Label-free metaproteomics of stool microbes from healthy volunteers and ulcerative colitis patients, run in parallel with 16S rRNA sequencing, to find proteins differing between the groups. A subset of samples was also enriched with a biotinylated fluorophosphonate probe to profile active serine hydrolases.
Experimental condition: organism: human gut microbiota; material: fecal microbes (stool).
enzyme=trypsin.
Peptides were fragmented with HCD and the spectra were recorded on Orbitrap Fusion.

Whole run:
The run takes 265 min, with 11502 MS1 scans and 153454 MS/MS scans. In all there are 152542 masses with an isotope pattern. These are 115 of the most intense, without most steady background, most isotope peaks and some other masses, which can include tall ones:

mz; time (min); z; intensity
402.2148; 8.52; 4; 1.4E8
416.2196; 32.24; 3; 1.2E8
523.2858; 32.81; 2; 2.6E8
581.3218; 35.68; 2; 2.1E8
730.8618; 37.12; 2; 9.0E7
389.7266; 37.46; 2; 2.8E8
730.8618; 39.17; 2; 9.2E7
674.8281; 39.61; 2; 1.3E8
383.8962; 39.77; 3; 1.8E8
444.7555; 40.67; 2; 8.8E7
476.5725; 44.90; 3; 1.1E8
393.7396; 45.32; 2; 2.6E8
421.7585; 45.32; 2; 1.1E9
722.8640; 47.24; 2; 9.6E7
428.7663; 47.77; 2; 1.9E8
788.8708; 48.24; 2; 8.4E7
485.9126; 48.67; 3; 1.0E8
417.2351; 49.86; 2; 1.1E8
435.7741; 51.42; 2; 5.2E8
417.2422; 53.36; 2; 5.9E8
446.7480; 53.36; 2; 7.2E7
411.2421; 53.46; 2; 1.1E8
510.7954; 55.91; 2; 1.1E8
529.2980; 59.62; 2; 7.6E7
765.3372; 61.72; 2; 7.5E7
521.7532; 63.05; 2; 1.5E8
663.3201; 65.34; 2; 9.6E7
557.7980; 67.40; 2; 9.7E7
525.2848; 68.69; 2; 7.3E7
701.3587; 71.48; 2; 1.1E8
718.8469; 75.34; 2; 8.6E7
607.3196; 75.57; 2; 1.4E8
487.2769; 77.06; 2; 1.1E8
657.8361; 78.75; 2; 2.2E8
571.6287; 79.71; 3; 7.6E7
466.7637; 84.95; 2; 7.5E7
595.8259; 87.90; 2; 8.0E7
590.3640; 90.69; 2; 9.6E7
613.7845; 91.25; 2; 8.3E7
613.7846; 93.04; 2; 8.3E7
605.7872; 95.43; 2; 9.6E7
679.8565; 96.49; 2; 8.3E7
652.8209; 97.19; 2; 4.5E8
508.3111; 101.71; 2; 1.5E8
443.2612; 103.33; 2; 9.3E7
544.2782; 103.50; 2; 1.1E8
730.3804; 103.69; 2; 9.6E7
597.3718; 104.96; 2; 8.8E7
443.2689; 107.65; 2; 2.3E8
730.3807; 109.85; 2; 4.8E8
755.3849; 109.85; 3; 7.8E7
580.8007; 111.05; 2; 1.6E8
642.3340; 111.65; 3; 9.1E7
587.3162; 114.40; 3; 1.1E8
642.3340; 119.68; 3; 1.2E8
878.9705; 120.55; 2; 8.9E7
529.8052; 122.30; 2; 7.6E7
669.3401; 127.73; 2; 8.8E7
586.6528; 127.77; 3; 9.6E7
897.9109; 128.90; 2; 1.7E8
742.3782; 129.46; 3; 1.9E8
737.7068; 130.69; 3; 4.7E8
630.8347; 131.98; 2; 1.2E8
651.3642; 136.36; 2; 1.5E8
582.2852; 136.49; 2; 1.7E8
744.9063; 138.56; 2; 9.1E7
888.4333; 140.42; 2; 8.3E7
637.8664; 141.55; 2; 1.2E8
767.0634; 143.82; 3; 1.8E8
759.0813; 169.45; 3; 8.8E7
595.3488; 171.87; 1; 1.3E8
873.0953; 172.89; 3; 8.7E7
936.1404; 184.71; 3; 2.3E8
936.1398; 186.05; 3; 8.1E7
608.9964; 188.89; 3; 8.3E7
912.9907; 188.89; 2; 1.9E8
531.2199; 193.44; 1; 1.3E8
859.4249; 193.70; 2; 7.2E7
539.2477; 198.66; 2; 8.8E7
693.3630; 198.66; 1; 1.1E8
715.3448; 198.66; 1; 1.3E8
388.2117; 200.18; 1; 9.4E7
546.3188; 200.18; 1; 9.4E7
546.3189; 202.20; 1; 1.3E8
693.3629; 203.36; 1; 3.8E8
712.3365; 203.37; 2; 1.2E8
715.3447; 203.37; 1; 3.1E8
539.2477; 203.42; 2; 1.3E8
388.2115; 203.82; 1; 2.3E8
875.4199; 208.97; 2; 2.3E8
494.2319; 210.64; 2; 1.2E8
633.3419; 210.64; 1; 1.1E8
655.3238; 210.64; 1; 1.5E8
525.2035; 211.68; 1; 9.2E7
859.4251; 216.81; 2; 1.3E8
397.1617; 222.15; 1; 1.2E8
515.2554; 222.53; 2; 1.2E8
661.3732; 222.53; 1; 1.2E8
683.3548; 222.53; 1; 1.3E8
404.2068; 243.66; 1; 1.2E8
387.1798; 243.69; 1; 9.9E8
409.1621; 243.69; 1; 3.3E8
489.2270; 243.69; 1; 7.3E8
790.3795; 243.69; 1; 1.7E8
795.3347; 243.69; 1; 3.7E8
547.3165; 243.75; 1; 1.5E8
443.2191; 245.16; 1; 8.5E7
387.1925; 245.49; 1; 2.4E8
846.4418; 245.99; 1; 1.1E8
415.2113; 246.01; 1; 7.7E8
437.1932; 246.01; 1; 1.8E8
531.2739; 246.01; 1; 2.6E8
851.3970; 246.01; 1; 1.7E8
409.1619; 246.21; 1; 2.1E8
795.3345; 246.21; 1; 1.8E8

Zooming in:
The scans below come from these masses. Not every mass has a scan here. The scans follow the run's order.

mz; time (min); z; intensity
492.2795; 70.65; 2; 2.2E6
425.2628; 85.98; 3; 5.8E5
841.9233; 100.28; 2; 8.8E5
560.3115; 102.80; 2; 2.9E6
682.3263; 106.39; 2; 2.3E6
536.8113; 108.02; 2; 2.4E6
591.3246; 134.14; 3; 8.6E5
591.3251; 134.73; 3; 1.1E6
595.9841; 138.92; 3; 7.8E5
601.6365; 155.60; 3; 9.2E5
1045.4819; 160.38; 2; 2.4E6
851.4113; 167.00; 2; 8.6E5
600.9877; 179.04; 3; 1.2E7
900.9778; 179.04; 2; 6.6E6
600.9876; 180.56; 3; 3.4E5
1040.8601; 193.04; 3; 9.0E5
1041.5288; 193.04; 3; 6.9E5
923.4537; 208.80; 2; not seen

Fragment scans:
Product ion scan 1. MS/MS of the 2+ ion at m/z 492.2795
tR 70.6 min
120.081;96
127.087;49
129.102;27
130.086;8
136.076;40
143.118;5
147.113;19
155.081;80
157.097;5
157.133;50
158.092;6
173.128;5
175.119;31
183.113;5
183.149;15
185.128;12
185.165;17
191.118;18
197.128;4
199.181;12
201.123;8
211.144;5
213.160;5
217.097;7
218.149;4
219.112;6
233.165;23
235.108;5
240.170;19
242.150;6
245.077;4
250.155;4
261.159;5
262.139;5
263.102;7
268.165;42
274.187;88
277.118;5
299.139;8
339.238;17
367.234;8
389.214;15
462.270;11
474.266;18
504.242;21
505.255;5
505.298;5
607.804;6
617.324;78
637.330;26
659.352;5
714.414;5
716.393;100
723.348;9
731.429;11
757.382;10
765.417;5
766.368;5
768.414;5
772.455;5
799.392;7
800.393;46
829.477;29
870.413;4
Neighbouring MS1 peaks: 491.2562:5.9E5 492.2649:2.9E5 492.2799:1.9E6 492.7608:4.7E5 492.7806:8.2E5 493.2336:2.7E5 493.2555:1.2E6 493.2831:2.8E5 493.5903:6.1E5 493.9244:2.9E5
Peaks accounted for: y1 +R = 175.119; y2 +V = 274.187; y3 +D = 389.214; y4 +D = 504.242; y5 +L = 617.324; y6 +V = 716.393; y7 +I = 829.477; b2 +GP = 155.081; b3 +I = 268.165; b4 +V = 367.234; y1-NH3 = 158.092; b3-H2O = 250.155; a2 = 127.087; a3 = 240.170; a4 = 339.238; int(PI-CO) = 183.149; int(IV-CO) = 185.165; int(PI) = 211.144; int(IV) = 213.160
Sequence: GPIVLDDVR
Conf.: confident

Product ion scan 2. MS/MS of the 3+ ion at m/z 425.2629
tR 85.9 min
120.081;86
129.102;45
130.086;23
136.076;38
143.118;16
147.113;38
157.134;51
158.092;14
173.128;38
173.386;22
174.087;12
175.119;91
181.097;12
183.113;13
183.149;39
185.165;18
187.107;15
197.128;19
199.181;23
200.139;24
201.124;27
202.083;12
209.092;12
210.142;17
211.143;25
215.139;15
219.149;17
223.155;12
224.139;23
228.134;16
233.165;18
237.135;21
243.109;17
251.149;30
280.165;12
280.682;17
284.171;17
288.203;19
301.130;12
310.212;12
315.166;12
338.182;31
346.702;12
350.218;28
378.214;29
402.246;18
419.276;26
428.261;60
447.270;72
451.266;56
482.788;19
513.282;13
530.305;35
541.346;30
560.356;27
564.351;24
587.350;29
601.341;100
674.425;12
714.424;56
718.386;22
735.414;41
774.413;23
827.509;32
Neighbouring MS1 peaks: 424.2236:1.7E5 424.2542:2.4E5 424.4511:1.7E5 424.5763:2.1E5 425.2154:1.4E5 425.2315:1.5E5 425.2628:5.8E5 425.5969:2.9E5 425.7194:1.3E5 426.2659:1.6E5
Peaks accounted for: y1 +R = 175.119; y2 +I = 288.203; y3 +N = 402.246; y4 +Q = 530.305; y5 +A = 601.341; y6 +L = 714.424; y7 +L = 827.509; y8 2+ +H = 482.788; b2 +PL = 211.143; b3 +V = 310.212; b4 +H = 447.270; b4 2+ = 224.139; b5 +L = 560.356; b5 2+ = 280.682; y1-NH3 = 158.092; y4-NH3 = 513.282; b8-NH3 2+ = 428.261; a2 = 183.149; a4 = 419.276; int(LVH) = 350.218
Sequence: PLVHLLAQNIR
Conf.: confident

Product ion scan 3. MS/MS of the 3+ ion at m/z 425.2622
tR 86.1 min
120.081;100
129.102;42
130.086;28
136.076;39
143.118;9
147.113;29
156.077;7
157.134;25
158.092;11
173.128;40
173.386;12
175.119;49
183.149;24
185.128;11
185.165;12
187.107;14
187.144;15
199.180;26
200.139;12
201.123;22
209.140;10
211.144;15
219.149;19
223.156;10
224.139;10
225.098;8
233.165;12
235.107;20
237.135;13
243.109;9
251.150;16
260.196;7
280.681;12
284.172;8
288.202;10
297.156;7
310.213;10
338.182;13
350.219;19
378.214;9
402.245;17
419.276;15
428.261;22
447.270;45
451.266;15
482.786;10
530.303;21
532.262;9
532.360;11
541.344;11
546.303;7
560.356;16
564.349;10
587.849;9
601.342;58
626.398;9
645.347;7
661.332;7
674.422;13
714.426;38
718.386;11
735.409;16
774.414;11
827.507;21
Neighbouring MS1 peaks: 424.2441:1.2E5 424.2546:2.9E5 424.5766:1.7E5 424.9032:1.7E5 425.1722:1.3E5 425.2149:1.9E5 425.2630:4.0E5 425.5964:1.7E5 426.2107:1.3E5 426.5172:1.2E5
The same precursor as scan 2 and at about the same time. The peaks in common include that scan's y1, y2, y3, y4, y5, y6, y7 and y8 2+.
Peaks accounted for: y1 +R = 175.119; y2 +I = 288.202; y3 +N = 402.245; y4 +Q = 530.303; y5 +A = 601.342; y6 +L = 714.426; y7 +L = 827.507; y8 2+ +H = 482.786; b2 +PL = 211.144; b3 +V = 310.213; b4 +H = 447.270; b4 2+ = 224.139; b5 +L = 560.356; b5 2+ = 280.681; y1-NH3 = 158.092; b8-NH3 2+ = 428.261; a2 = 183.149; a4 = 419.276; a5 = 532.360; int(LVH) = 350.219
Sequence: PLVHLLAQNIR
Conf.: confident

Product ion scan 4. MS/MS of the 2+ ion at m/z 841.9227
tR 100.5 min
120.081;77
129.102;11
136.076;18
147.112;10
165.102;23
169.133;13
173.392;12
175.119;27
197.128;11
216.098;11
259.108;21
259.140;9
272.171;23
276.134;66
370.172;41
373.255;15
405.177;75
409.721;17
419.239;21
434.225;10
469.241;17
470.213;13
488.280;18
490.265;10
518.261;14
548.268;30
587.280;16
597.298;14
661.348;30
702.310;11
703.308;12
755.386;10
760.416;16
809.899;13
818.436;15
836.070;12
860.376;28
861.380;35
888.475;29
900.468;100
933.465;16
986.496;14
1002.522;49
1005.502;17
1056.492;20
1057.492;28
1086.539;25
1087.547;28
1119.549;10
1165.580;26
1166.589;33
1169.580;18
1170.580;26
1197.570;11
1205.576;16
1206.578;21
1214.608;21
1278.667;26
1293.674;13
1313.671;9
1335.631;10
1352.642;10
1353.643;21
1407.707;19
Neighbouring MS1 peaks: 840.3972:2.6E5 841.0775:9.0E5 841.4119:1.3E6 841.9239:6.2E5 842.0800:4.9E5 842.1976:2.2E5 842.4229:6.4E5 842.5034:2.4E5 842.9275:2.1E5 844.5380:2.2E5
Peaks accounted for: y1 +K = 147.112; y4 +DTA = 434.225; y11 = 1165.580; y12 +L = 1278.667; y13 +E = 1407.707; b2 +FQ = 276.134; b3 +E = 405.177; b4 +L = 518.261; b9 = 1002.522; y1-H2O = 129.102; b2-NH3 = 259.108; a4 = 490.265; imm(F) = 120.081; y11 13C = 1166.589
Sequence: FQELGLEKGW(kyn)GDTAK
Conf.: unlikely

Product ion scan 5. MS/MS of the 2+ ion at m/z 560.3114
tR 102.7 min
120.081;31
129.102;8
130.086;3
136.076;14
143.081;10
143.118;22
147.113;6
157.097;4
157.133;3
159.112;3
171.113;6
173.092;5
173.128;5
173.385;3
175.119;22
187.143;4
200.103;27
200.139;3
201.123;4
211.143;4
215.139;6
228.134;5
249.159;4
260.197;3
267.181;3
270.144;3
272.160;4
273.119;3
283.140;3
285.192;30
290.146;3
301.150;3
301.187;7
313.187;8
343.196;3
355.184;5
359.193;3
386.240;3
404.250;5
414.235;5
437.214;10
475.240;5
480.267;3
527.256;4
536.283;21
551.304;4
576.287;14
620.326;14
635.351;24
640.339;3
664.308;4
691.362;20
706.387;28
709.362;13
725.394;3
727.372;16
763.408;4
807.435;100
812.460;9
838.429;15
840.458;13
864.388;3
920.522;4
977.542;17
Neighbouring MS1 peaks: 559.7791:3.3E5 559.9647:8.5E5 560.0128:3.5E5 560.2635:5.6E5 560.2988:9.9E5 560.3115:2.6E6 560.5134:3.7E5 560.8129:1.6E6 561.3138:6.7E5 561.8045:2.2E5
Peaks accounted for: y1 +R = 175.119; y2 +D = 290.146; y3 +F = 437.214; y4 +V = 536.283; y5 +V = 635.351; y6 +A = 706.387; y7 +T = 807.435; y8 +I = 920.522; y9 +G = 977.542; b2 +AA = 143.081; b3 +G = 200.103; b4 +I = 313.187; b5 +T = 414.235; y2-NH3 = 273.119; y9-H2O 2+ = 480.267; b9-H2O = 812.460; a4 = 285.192; a5 = 386.240; p-H2O 2+ = 551.304; int(GI-CO) = 143.118; int(GI) = 171.113; int(TA) = 173.092; int(IT-CO) = 187.143; int(IT) = 215.139; int(GIT) = 272.160; int(AGIT) = 343.196; imm(F) = 120.081
Sequence: AAGITAVVFDR
Conf.: confident

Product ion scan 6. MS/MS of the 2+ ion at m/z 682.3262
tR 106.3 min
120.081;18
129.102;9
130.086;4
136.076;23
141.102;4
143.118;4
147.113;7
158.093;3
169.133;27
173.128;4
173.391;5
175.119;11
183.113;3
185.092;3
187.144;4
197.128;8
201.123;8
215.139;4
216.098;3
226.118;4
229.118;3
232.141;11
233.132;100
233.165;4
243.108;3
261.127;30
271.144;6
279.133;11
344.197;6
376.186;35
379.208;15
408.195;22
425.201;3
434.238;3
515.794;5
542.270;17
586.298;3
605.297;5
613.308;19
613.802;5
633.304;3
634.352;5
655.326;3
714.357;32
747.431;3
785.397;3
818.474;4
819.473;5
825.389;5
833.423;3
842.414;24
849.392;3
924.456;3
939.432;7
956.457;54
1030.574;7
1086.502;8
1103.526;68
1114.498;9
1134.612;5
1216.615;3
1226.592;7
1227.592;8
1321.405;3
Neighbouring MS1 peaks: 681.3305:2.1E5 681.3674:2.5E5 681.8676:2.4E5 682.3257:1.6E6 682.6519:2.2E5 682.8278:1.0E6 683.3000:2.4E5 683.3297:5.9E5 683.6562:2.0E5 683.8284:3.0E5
Peaks accounted for: y1 +R = 175.119; y2 +G = 232.141; y3 +F = 379.208; y4 +Y = 542.270; y5 +A = 613.308; y6 +T = 714.357; y7 +Q = 842.414; y8 +N = 956.457; y9 +F = 1103.526; y10 +I = 1216.615; b2 +M(ox)I = 261.127; b3 +F = 408.195; y1-NH3 = 158.093; y7-NH3 = 825.389; y8-NH3 = 939.432; y9-NH3 = 1086.502; b2-CH4SO = 197.128; b3-CH4SO = 344.197; b5-CH4SO = 586.298; b9-H2O = 1114.498; a2 = 233.132; int(NQ) = 243.108; imm(F) = 120.081; imm(Y) = 136.076
Sequence: M(ox)IFNQTAYFGR
Conf.: confident

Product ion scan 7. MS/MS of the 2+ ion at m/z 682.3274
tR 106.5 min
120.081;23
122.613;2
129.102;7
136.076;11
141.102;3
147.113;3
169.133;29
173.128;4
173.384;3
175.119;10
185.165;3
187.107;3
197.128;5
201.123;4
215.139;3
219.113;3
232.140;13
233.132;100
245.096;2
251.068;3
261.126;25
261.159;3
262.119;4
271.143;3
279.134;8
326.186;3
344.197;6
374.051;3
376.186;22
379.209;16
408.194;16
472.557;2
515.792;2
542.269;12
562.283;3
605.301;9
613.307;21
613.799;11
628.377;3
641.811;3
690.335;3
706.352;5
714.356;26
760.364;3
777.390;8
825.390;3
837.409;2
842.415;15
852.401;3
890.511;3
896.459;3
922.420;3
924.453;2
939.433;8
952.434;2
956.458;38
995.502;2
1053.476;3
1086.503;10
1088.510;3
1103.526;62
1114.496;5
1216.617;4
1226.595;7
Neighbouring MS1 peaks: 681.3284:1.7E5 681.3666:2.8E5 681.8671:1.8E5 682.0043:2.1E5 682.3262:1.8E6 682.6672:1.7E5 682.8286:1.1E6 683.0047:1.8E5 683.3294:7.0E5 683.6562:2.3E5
The same precursor as scan 6 and at about the same time. The peaks in common include that scan's y3, y4, y5, y6, y7, y8, y9 and y10.
Peaks accounted for: y1 +R = 175.119; y2 +G = 232.140; y3 +F = 379.209; y4 +Y = 542.269; y5 +A = 613.307; y6 +T = 714.356; y7 +Q = 842.415; y8 +N = 956.458; y9 +F = 1103.526; y10 +I = 1216.617; b2 +M(ox)I = 261.126; b3 +F = 408.194; y7-NH3 = 825.390; y8-NH3 = 939.433; y9-NH3 = 1086.503; b2-CH4SO = 197.128; b3-CH4SO = 344.197; b9-H2O = 1114.496; a2 = 233.132; int(IF) = 261.159; int(FN) = 262.119; imm(F) = 120.081; imm(Y) = 136.076
Sequence: M(ox)IFNQTAYFGR
Conf.: confident

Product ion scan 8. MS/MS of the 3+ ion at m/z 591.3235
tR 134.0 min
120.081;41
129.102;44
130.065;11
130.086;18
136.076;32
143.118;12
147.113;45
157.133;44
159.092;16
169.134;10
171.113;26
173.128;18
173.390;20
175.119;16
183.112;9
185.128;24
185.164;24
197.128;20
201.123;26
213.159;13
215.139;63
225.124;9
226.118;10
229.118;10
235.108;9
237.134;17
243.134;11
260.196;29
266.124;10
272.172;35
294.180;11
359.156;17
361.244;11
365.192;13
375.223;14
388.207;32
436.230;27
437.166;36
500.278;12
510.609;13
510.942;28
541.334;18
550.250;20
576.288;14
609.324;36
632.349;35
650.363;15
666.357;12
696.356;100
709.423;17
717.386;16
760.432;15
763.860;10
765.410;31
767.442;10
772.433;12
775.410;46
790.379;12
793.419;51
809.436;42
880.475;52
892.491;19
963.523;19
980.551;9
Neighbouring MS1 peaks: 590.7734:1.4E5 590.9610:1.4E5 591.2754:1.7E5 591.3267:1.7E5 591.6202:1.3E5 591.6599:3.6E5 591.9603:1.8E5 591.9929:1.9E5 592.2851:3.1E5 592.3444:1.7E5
Peaks accounted for: y1 +K = 147.113; y2 +I = 260.196; y3 +D = 375.223; y5 +SF = 609.324; y6 +S = 696.356; y7 +I = 809.436; y8 +A = 880.475; b2 +VH = 237.134; b3 +Q = 365.192; b4 +A = 436.230; b6 +LT = 650.363; b7 +E(me) = 793.419; b8 +V = 892.491; b9 +A = 963.523; y1-H2O = 129.102; y1-NH3 = 130.086; b6-H2O = 632.349; b7-H2O = 775.410; b7-H2O 2+ = 388.207; int(VA-CO) = 143.118; int(AL-CO) = 157.133; int(VA) = 171.113; int(IS-CO) = 173.128; int(IS-H2O) = 183.112; int(AL) = 185.128; int(LT-H2O) = 197.128; int(IS) = 201.123; int(LT) = 215.139; int(E(me)V-H2O) = 225.124; int(DI) = 229.118; int(SF) = 235.108; int(E(me)V) = 243.134; int(HQ) = 266.124; int(SSFD) = 437.166; imm(F) = 120.081
Sequence: VHQALTE(me)VAISSFDIK
Conf.: probable

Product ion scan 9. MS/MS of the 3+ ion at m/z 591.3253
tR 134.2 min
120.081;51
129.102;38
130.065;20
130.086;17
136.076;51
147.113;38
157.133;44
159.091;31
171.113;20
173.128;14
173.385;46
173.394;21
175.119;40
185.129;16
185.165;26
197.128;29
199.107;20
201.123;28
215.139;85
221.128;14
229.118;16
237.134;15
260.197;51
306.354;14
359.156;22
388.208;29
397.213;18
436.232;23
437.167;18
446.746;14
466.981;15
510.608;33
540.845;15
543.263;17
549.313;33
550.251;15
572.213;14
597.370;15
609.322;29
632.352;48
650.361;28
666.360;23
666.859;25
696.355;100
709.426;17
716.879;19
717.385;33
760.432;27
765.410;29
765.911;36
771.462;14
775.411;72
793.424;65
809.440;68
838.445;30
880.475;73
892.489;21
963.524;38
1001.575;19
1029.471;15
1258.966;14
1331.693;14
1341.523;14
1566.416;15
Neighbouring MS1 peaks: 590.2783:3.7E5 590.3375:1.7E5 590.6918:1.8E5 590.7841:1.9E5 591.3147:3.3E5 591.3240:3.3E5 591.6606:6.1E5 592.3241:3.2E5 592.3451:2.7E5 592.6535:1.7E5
Same precursor as scan 8 and at about the same time. Shared peaks include scan 8's b8, b9, y1, y2, y5, y6, y7 and y8.
Peaks accounted for: y1 +K = 147.113; y2 +I = 260.197; y5 +SFD = 609.322; y6 +S = 696.355; y7 +I = 809.440; y8 +A = 880.475; b2 +VH = 237.134; b4 +QA = 436.232; b5 +L = 549.313; b6 +T = 650.361; b7 +E(me) = 793.424; b7 2+ = 397.213; b8 +V = 892.489; b8 2+ = 446.746; b9 +A = 963.524; y1-H2O = 129.102; y1-NH3 = 130.086; b6-H2O = 632.352; b7-H2O = 775.411; b7-H2O 2+ = 388.208; int(AL-CO) = 157.133; int(VA) = 171.113; int(IS-CO) = 173.128; int(AL) = 185.129; int(LT-H2O) = 197.128; int(IS) = 201.123; int(LT) = 215.139; int(DI) = 229.118; int(SSFD) = 437.167; imm(F) = 120.081
Sequence: VHQALTE(me)VAISSFDIK
Conf.: probable

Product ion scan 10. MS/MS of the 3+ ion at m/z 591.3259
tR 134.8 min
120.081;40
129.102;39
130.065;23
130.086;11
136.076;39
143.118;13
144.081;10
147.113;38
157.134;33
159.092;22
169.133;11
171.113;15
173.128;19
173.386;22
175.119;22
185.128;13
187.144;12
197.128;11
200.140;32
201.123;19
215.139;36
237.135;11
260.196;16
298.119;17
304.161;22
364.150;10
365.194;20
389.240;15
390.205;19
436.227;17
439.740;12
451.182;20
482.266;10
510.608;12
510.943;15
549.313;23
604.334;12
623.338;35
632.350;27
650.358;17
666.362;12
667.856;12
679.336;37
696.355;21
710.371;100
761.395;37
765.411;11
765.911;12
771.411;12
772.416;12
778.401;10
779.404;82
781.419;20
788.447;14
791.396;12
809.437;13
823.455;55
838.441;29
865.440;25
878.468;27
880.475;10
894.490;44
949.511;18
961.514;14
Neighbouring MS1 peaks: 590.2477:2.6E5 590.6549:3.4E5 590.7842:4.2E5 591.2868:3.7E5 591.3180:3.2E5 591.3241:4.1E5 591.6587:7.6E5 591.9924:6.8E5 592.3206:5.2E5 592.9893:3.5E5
Peaks accounted for: no ion series assigned
Sequence: no confident match

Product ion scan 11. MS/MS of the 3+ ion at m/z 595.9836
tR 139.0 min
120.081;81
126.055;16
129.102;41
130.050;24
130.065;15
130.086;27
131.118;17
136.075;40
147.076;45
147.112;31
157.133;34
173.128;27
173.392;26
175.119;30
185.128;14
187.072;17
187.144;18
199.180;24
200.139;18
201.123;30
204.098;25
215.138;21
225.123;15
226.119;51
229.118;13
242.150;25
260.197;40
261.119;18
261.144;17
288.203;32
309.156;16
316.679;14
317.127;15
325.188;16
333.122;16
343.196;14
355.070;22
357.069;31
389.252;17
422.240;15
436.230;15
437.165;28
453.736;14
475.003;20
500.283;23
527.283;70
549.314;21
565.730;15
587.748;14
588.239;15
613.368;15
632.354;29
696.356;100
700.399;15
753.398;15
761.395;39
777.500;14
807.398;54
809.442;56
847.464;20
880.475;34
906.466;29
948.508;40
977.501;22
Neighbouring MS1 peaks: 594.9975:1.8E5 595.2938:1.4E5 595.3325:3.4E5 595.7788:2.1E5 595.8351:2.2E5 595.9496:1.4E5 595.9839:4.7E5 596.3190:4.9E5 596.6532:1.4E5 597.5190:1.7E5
Against scan 9, this peptide measures about 13.97 Da heavier. Recurring here: that scan's b4, b5, y1, y2, y6, y7 and y8. Moved by the same mass, divided by the ion's charge: that scan's b7 to 807.398, b8 to 906.466, b8 2+ to 453.736, b9 to 977.501.
Peaks accounted for: y1 +K = 147.112; y2 +I = 260.197; y6 = 696.356; y7 +I = 809.442; y8 +A = 880.475; b4 = 436.230; b5 +L = 549.314; b7 +T(fo)E = 807.398; b8 +V = 906.466; b8 2+ = 453.736; b9 +A = 977.501; y1-H2O = 129.102; y1-NH3 = 130.086; int(SSFD) = 437.165; imm(F) = 120.081
Sequence: VHQALT(fo)EVAISSFDIK
Conf.: likely

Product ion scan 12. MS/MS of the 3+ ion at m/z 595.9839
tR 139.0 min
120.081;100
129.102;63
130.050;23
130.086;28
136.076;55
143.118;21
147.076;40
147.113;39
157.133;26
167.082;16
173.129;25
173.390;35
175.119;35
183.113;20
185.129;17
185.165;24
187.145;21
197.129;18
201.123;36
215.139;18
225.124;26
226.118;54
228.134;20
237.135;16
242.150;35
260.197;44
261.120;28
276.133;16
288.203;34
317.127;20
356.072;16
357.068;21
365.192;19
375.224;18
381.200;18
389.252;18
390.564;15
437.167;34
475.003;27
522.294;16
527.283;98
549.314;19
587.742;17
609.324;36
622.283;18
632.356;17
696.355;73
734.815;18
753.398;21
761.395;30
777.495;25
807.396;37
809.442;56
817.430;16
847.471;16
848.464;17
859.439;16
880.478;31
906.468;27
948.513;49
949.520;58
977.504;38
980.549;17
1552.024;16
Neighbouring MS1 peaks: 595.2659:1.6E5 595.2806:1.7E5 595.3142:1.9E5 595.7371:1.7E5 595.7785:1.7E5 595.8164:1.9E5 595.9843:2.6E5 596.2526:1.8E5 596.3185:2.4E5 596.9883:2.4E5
Compared with scan 9, this peptide measures about 13.98 Da heavier. The peaks in common include scan 9's b2, b5, y1, y2, y5, y6, y7 and y8. Shifted by that mass: scan 9's b7 to 807.396, b8 to 906.468, b9 to 977.504.
Peaks accounted for: y1 +K = 147.113; y2 +I = 260.197; y3 +D = 375.224; y4 +F = 522.294; y5 +S = 609.324; y6 +S = 696.355; y7 +I = 809.442; y8 +A = 880.478; b2 +VH = 237.135; b3 +Q = 365.192; b5 +AL = 549.314; b7 +T(fo)E = 807.396; b8 +V = 906.468; b9 +A = 977.504; y1-H2O = 129.102; y1-NH3 = 130.086; int(SSFD) = 437.167; imm(F) = 120.081
Sequence: VHQALT(fo)EVAISSFDIK
Conf.: likely

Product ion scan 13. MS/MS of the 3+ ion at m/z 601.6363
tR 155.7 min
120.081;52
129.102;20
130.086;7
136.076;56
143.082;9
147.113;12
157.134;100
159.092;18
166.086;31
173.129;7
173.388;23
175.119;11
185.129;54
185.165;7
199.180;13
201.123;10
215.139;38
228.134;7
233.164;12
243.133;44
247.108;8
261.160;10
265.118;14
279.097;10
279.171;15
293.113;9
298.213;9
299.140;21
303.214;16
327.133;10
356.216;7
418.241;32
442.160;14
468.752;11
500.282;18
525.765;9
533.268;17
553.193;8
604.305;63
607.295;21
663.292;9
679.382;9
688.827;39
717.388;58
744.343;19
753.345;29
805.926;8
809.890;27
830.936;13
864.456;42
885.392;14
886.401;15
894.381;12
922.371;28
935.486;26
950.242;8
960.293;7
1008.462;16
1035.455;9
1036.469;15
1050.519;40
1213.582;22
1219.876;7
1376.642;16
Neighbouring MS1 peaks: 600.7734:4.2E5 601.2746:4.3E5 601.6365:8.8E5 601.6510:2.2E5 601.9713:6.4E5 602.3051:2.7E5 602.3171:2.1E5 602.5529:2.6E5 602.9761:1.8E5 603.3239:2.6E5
Peaks accounted for: y1 +K = 147.113; y2 +R = 303.214; y3 +D = 418.241; y4 +D = 533.268; y5 +A = 604.305; y6 +I = 717.388; y7 +F = 864.456; y8 +A = 935.486; y9 +D = 1050.519; y9 2+ = 525.765; y10 +Y = 1213.582; y10 2+ = 607.295; y11 +Y = 1376.642; y11 2+ = 688.827; y12 2+ +E = 753.345; y13 2+ +I = 809.890; b2 +AL = 185.129; b3 +I = 298.213; y1-H2O = 129.102; y1-NH3 = 130.086; y12-H2O 2+ = 744.343; a2 = 157.134; int(IE-CO) = 215.139; int(FI-CO) = 233.164; int(IE) = 243.133; int(FI) = 261.160; int(EY-CO) = 265.118; int(YD) = 279.097; int(EY) = 293.113; int(YY-CO) = 299.140; int(YY) = 327.133; int(LIE) = 356.216; int(YYD) = 442.160; imm(F) = 120.081; imm(Y) = 136.076
Sequence: ALIEYYDAFIADDRK
Conf.: confident

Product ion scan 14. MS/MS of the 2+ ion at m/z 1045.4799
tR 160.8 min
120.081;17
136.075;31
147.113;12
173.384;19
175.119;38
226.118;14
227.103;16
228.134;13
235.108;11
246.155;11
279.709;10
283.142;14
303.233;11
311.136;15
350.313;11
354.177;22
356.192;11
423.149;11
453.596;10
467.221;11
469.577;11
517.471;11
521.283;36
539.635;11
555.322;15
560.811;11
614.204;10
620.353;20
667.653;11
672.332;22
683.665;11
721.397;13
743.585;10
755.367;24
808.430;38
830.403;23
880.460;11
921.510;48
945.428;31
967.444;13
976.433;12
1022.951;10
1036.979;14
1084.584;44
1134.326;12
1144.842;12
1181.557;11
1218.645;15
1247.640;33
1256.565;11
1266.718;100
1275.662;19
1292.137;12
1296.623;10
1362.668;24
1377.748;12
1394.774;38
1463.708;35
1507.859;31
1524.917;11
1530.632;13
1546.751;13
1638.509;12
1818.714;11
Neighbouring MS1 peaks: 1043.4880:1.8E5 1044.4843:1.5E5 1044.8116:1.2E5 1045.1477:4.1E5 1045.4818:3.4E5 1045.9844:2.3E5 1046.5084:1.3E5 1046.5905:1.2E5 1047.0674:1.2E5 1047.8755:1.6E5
Peaks accounted for: y1 +R = 175.119; y2 +A = 246.155; y4 +FQ = 521.283; y5 +V = 620.353; y6 +T = 721.397; y7 +S = 808.430; y8 +I = 921.510; y9 +Y = 1084.584; y10 +Y = 1247.640; y11 +D = 1362.668; y12 +T = 1463.708; y13-CH4SO = 1546.751; imm(F) = 120.081; imm(Y) = 136.075
Sequence: AASSYM(ox)TDYYISTVFQAR
Conf.: possible
Close rivals: AASSYM(ox)TDYYLSTVFQAR - possible

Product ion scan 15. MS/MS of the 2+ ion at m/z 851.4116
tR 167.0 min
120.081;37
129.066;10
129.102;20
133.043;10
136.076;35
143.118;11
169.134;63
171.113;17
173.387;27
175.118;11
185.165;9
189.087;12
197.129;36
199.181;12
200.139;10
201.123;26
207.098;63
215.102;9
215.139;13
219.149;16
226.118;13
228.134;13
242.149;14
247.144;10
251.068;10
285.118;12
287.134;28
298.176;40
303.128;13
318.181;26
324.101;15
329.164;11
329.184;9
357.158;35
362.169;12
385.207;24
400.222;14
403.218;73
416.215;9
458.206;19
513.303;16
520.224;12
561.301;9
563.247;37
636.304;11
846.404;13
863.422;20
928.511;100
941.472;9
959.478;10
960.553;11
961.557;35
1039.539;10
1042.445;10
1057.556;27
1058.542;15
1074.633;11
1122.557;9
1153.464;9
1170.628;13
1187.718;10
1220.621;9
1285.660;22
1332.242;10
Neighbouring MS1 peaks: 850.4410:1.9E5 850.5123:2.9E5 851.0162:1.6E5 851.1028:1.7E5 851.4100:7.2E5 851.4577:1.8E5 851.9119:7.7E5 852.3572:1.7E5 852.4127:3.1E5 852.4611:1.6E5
Peaks accounted for: y2 +TS = 207.098; y4 +PV = 403.218; y5 +C(cam) = 563.247; b3 +SSQ = 303.128; b4 +L = 416.215; b6 +GY = 636.304; b8 +NL = 863.422; y2-H2O = 189.087; y4-H2O = 385.207; b3-H2O = 285.118; b8-NH3 = 846.404; b9-NH3 = 959.478; b10-NH3 = 1122.557; int(PVT) = 298.176; int(SQL) = 329.184; int(C(cam)PV) = 357.158; int(C(cam)PVT) = 458.206; int(YC(cam)PV) = 520.224; imm(C(cam)) = 133.043; imm(Y) = 136.076
Sequence: SSQLGYNLLYC(cam)PVTS
Conf.: confident

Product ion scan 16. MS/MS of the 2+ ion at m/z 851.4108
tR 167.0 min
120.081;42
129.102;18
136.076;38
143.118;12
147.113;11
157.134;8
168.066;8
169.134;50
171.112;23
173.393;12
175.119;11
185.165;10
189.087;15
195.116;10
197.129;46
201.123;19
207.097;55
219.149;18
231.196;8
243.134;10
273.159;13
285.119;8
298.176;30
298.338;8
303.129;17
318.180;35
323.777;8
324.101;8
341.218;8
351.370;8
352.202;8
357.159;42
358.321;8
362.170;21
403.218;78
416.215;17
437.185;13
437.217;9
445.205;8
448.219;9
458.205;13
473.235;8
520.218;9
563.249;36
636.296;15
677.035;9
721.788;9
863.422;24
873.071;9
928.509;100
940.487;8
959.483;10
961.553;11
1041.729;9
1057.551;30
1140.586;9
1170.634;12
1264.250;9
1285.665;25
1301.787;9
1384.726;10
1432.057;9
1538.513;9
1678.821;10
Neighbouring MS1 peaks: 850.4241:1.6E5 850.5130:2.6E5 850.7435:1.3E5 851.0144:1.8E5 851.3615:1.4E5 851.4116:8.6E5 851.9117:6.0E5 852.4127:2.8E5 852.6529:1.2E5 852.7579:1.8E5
The same precursor as scan 15 and at about the same time. The peaks in common include scan 15's b3, b4, b6, b8, y2, y4 and y5.
Peaks accounted for: y2 +TS = 207.097; y4 +PV = 403.218; y5 +C(cam) = 563.249; b3 +SSQ = 303.129; b4 +L = 416.215; b5 +G = 473.235; b6 +Y = 636.296; b8 +NL = 863.422; y2-H2O = 189.087; b3-H2O = 285.119; b9-NH3 = 959.483; int(PVT) = 298.176; int(NLL) = 341.218; int(C(cam)PV) = 357.159; int(LYC(cam)) = 437.185; int(LGYN) = 448.219; int(C(cam)PVT) = 458.205; int(YC(cam)PV) = 520.218; imm(Y) = 136.076
Sequence: SSQLGYNLLYC(cam)PVTS
Conf.: confident

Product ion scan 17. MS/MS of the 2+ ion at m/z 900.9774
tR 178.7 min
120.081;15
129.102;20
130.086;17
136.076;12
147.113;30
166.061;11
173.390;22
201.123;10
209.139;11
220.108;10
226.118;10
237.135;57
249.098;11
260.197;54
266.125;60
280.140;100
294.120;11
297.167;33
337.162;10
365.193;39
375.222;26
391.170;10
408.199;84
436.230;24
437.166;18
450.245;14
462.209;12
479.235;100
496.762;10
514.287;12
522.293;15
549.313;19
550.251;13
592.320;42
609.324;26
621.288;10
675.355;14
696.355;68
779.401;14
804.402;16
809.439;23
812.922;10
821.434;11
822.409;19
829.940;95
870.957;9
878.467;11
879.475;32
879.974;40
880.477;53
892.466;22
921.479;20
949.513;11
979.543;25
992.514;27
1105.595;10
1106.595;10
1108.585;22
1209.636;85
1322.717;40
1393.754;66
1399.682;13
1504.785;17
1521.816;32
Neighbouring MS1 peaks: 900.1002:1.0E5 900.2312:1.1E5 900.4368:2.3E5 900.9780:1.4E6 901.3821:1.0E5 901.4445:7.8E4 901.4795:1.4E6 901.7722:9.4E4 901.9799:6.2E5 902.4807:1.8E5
Relative to scan 9, the neutral mass is about 28.99 Da heavier. The peaks in common include that scan's y1, y2, y5, y6, y7 and y8. Shifted by that mass: scan 9's b7 to 822.409, b8 to 921.479, b9 to 992.514.
Peaks accounted for: y1 +K = 147.113; y2 +I = 260.197; y3 +D = 375.222; y4 +F = 522.293; y5 +S = 609.324; y6 +S = 696.355; y7 +I = 809.439; y8 +A = 880.477; y9 +V = 979.543; y10 +E = 1108.585; y11 +T = 1209.636; y12 +L = 1322.717; y13 +A = 1393.754; y14 +Q = 1521.816; y15 2+ +H = 829.940; b2 +(carb)-VH = 280.140; b3 +Q = 408.199; b4 +A = 479.235; b5 +L = 592.320; b7 +TE = 822.409; b8 +V = 921.479; b9 +A = 992.514; b9 2+ = 496.762; b10 +I = 1105.595; y1-H2O = 129.102; y1-NH3 = 130.086; y14-NH3 = 1504.785; y15-NH3 2+ = 821.434; b3-NH3 = 391.170; b4-NH3 = 462.209; b6-H2O = 675.355; b7-H2O = 804.402; p-NH3 2+ = 892.466; int(IS) = 201.123; int(HQ) = 266.125; int(HQA) = 337.162; int(SSFD) = 437.166; int(HQAL) = 450.245; imm(F) = 120.081; b10 13C = 1106.595
Sequence: (carb)-VHQALTEVAISSFDIK
Conf.: probable

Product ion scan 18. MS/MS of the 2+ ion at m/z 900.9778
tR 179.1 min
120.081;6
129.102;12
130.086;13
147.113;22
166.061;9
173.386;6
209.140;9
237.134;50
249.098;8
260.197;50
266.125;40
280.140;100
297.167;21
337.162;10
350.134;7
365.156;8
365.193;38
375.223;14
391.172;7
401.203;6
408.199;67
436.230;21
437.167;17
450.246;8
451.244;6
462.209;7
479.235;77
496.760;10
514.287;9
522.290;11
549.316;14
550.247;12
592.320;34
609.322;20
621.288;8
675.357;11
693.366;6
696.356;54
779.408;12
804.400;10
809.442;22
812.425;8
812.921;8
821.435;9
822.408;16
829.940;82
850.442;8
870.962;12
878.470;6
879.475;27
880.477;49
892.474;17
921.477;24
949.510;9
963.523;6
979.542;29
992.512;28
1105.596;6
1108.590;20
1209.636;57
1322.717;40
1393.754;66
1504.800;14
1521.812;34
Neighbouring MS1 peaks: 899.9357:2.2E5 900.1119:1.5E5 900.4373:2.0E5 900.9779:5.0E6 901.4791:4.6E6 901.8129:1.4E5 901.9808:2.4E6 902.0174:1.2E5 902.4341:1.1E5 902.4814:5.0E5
The same precursor as scan 17 and at about the same time. Recurring here: scan 17's y8, y9, y10, y11, y12, y13, y14 and y15 2+.
Peaks accounted for: y1 +K = 147.113; y2 +I = 260.197; y3 +D = 375.223; y4 +F = 522.290; y5 +S = 609.322; y6 +S = 696.356; y7 +I = 809.442; y8 +A = 880.477; y9 +V = 979.542; y10 +E = 1108.590; y11 +T = 1209.636; y12 +L = 1322.717; y13 +A = 1393.754; y14 +Q = 1521.812; y15 2+ +H = 829.940; b2 +(carb)-VH = 280.140; b3 +Q = 408.199; b4 +A = 479.235; b5 +L = 592.320; b6 +T = 693.366; b7 +E = 822.408; b8 +V = 921.477; b9 +A = 992.512; b9 2+ = 496.760; b10 +I = 1105.596; y1-H2O = 129.102; y1-NH3 = 130.086; y14-NH3 = 1504.800; b3-NH3 = 391.172; b4-NH3 = 462.209; b6-H2O = 675.357; b7-H2O = 804.400; a4 = 451.244; int(HQ) = 266.125; int(HQA) = 337.162; int(SFD) = 350.134; int(TEVA) = 401.203; int(SSFD) = 437.167; int(HQAL) = 450.246; imm(F) = 120.081
Sequence: (carb)-VHQALTEVAISSFDIK
Conf.: probable

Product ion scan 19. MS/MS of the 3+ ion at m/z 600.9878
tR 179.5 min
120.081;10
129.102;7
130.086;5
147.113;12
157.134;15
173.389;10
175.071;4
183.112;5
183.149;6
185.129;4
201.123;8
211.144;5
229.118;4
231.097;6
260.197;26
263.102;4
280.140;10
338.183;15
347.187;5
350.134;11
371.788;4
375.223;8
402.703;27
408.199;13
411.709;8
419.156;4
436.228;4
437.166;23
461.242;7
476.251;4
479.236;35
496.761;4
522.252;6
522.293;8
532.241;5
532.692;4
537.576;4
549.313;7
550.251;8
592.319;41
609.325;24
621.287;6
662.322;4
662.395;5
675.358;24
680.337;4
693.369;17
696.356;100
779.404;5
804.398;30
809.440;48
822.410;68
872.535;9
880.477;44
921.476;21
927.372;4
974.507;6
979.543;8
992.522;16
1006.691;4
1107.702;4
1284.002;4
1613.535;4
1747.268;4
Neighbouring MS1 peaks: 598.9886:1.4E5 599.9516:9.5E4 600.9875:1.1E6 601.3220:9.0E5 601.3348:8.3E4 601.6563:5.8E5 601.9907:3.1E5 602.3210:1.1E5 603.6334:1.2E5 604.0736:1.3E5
Same neutral mass as scan 18, at another charge and at about the same time. The peaks in common include scan 18's y2, y3, y4, y5, y6, y7, y8 and y9.
Peaks accounted for: y1 +K = 147.113; y2 +I = 260.197; y3 +D = 375.223; y4 +F = 522.293; y5 +S = 609.325; y6 +S = 696.356; y7 +I = 809.440; y8 +A = 880.477; y9 +V = 979.543; b2 +(carb)-VH = 280.140; b3 +Q = 408.199; b4 +A = 479.236; b5 +L = 592.319; b6 +T = 693.369; b6 2+ = 347.187; b7 +E = 822.410; b7 2+ = 411.709; b8 +V = 921.476; b8 2+ = 461.242; b9 +A = 992.522; b9 2+ = 496.761; y1-H2O = 129.102; y1-NH3 = 130.086; b6-H2O = 675.358; b6-H2O 2+ = 338.183; b7-H2O = 804.398; b7-H2O 2+ = 402.703; b9-H2O = 974.507; int(AL-CO) = 157.134; int(SS) = 175.071; int(IS-H2O) = 183.112; int(AL) = 185.129; int(IS) = 201.123; int(EV) = 229.118; int(TE) = 231.097; int(FD) = 263.102; int(SFD) = 350.134; int(SSFD) = 437.166; imm(F) = 120.081
Sequence: (carb)-VHQALTEVAISSFDIK
Conf.: probable

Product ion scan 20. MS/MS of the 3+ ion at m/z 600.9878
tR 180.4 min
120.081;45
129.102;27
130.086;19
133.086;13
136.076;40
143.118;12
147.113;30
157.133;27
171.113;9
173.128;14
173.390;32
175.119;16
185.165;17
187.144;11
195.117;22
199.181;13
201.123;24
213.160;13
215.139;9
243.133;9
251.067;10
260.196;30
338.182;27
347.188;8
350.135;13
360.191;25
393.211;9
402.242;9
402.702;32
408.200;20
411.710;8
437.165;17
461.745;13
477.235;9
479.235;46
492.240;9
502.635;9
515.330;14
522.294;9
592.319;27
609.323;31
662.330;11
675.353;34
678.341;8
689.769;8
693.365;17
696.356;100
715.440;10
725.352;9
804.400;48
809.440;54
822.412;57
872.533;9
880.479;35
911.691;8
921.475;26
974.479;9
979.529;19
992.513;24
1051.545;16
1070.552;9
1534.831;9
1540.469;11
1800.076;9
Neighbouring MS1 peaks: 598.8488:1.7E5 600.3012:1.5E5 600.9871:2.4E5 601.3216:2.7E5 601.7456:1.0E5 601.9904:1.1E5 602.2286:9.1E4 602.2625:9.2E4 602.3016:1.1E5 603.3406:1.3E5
Same precursor as scan 19. Recurring here: scan 19's b9, y1, y2, y4, y5, y6, y7 and y8.
Peaks accounted for: y1 +K = 147.113; y2 +I = 260.196; y4 +FD = 522.294; y5 +S = 609.323; y6 +S = 696.356; y7 +I = 809.440; y8 +A = 880.479; b3 +(carb)-VHQ = 408.200; b4 +A = 479.235; b5 +L = 592.319; b6 +T = 693.365; b6 2+ = 347.188; b7 +E = 822.412; b7 2+ = 411.710; b8 +V = 921.475; b9 +A = 992.513; y1-H2O = 129.102; y1-NH3 = 130.086; y6-H2O = 678.341; b6-H2O = 675.353; b6-H2O 2+ = 338.182; b7-H2O = 804.400; b7-H2O 2+ = 402.702; int(VA-CO) = 143.118; int(VA) = 171.113; int(IS-CO) = 173.128; int(LT-CO) = 187.144; int(IS) = 201.123; int(LT) = 215.139; int(SFD) = 350.135; int(SSFD) = 437.165; imm(F) = 120.081
Sequence: (carb)-VHQALTEVAISSFDIK
Conf.: probable

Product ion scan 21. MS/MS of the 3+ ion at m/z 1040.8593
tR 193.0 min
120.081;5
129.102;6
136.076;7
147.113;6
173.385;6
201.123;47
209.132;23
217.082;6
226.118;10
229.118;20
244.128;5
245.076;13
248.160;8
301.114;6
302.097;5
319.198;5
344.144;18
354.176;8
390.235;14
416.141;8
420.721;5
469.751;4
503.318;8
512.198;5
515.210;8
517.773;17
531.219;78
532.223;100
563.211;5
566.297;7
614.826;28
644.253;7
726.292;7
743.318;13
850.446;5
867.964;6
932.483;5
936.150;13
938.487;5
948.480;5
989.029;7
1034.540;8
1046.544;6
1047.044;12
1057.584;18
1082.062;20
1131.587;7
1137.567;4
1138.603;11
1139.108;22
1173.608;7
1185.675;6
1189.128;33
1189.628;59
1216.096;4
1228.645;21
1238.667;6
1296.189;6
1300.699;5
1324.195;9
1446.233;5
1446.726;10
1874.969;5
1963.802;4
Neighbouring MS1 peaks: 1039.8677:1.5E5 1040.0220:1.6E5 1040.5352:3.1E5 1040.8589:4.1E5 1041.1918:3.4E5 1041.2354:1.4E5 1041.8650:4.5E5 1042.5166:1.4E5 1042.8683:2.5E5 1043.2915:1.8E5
Peaks accounted for: y1 +K = 147.113; y2 +T = 248.160; y3 +A = 319.198; y4 +A = 390.235; y5 +I = 503.318; y10 = 1057.584; y11 +K = 1185.675; y12 +D = 1300.699; y16 2+ = 867.964; y17 2+ +E = 932.483; y18 2+ +L = 989.029; y19 2+ +D = 1046.544; y20 2+ +A = 1082.062; y21 2+ +L = 1138.603; y22 2+ +T = 1189.128; y23 2+ +V = 1238.667; y25 2+ +GN = 1324.195; y27 2+ +DE = 1446.233; b2 +DI = 229.118; b3 +D = 344.144; b6 +EGN = 644.253; b7 +V = 743.318; y1-H2O = 129.102; b5-H2O = 512.198; b7-NH3 = 726.292; a2 = 201.123; int(AAT-H2O) = 226.118; int(AAT) = 244.128; int(EGN) = 301.114; int(DEG) = 302.097; int(DEGN) = 416.141; imm(Y) = 136.076; y19 2+ 13C = 1047.044; y21 2+ 13C = 1139.108; y22 2+ 13C = 1189.628; y27 2+ 13C = 1446.726
Sequence: DIDEGNVTLADLEAYSLDKPQSELIAATK picked at isotope +1
Conf.: confident

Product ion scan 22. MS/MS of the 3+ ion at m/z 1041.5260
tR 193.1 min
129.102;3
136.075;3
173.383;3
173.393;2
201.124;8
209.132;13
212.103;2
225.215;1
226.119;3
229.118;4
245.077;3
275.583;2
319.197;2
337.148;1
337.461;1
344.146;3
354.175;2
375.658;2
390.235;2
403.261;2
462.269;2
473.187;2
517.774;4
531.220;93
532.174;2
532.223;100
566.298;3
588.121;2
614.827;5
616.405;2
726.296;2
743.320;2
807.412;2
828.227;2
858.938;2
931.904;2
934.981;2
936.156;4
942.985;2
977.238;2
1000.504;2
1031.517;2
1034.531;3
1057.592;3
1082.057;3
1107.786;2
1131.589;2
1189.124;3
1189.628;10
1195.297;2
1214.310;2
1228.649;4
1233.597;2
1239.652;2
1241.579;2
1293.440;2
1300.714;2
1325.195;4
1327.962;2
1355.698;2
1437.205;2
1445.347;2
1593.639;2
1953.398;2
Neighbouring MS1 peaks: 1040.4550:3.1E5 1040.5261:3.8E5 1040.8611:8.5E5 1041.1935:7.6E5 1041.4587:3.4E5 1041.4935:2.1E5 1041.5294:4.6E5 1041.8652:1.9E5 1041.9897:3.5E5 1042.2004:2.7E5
Peaks accounted for: y3 +ATK = 319.197; y4 +A = 390.235; y6 +LI = 616.405; y10 = 1057.592; y12 +DK = 1300.714; y20 2+ = 1082.057; y22 2+ +TL = 1189.124; b2 +DI = 229.118; b3 +D = 344.146; b4 +E = 473.187; b7 +GNV = 743.320; y1-H2O = 129.102; y27-H2O 2+ = 1437.205; b7-NH3 = 726.296; a2 = 201.124; p-H2O 3+ = 1034.531; imm(Y) = 136.075; y22 2+ 13C = 1189.628
Sequence: DIDEGNVTLADLEAYSLDKPQSELIAATK picked at isotope +3
Conf.: probable

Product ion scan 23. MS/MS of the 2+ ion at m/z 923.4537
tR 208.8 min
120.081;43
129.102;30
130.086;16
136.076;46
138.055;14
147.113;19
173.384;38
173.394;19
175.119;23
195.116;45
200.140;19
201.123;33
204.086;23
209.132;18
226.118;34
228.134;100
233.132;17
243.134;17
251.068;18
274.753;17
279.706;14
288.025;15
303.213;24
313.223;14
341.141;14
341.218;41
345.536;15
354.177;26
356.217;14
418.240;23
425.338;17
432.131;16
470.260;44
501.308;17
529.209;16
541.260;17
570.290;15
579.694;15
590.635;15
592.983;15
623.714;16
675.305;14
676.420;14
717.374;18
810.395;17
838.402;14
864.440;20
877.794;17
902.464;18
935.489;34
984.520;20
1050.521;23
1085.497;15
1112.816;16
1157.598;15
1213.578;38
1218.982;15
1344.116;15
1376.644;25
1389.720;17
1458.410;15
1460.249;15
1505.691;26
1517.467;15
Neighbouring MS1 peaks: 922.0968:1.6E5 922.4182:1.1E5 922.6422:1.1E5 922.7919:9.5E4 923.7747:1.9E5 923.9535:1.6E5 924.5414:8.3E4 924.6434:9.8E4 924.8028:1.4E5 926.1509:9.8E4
Against scan 13, this peptide measures about 43.01 Da heavier. Recurring here: scan 13's y1, y2, y3, y8, y9, y10 and y11. Shifted by that mass: that scan's b2 to 228.134, b3 to 341.218.
Peaks accounted for: y1 +K = 147.113; y2 +R = 303.213; y3 +D = 418.240; y8 = 935.489; y9 +D = 1050.521; y10 +Y = 1213.578; y11 +Y = 1376.644; y12 +E = 1505.691; b2 +(carb)-AL = 228.134; b3 +I = 341.218; b4 +E = 470.260; y1-H2O = 129.102; y1-NH3 = 130.086; a2 = 200.140; a3 = 313.223; int(LIE) = 356.217; imm(F) = 120.081; imm(Y) = 136.076
Sequence: (carb)-ALIEYYDAFIADDRK
Conf.: probable

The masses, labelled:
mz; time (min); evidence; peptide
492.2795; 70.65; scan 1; GPIVLDDVR
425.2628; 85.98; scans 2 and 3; PLVHLLAQNIR
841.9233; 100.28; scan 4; FQELGLEKGW(kyn)GDTAK (only a guess)
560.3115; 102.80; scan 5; AAGITAVVFDR
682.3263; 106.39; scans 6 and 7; M(ox)IFNQTAYFGR
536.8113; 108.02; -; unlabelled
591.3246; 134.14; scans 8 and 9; VHQALTE(me)VAISSFDIK
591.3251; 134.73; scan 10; unlabelled
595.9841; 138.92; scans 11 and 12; VHQALT(fo)EVAISSFDIK (uncertain)
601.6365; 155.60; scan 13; ALIEYYDAFIADDRK
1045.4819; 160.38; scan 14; AASSYM(ox)TDYYISTVFQAR (I or L uncertain)
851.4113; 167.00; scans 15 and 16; SSQLGYNLLYC(cam)PVTS
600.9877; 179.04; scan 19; (carb)-VHQALTEVAISSFDIK
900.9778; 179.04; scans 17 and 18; (carb)-VHQALTEVAISSFDIK
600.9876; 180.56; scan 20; (carb)-VHQALTEVAISSFDIK
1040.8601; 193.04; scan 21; DIDEGNVTLADLEAYSLDKPQSELIAATK picked at isotope +1
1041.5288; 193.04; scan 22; DIDEGNVTLADLEAYSLDKPQSELIAATK picked at isotope +3
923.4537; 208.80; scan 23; (carb)-ALIEYYDAFIADDRK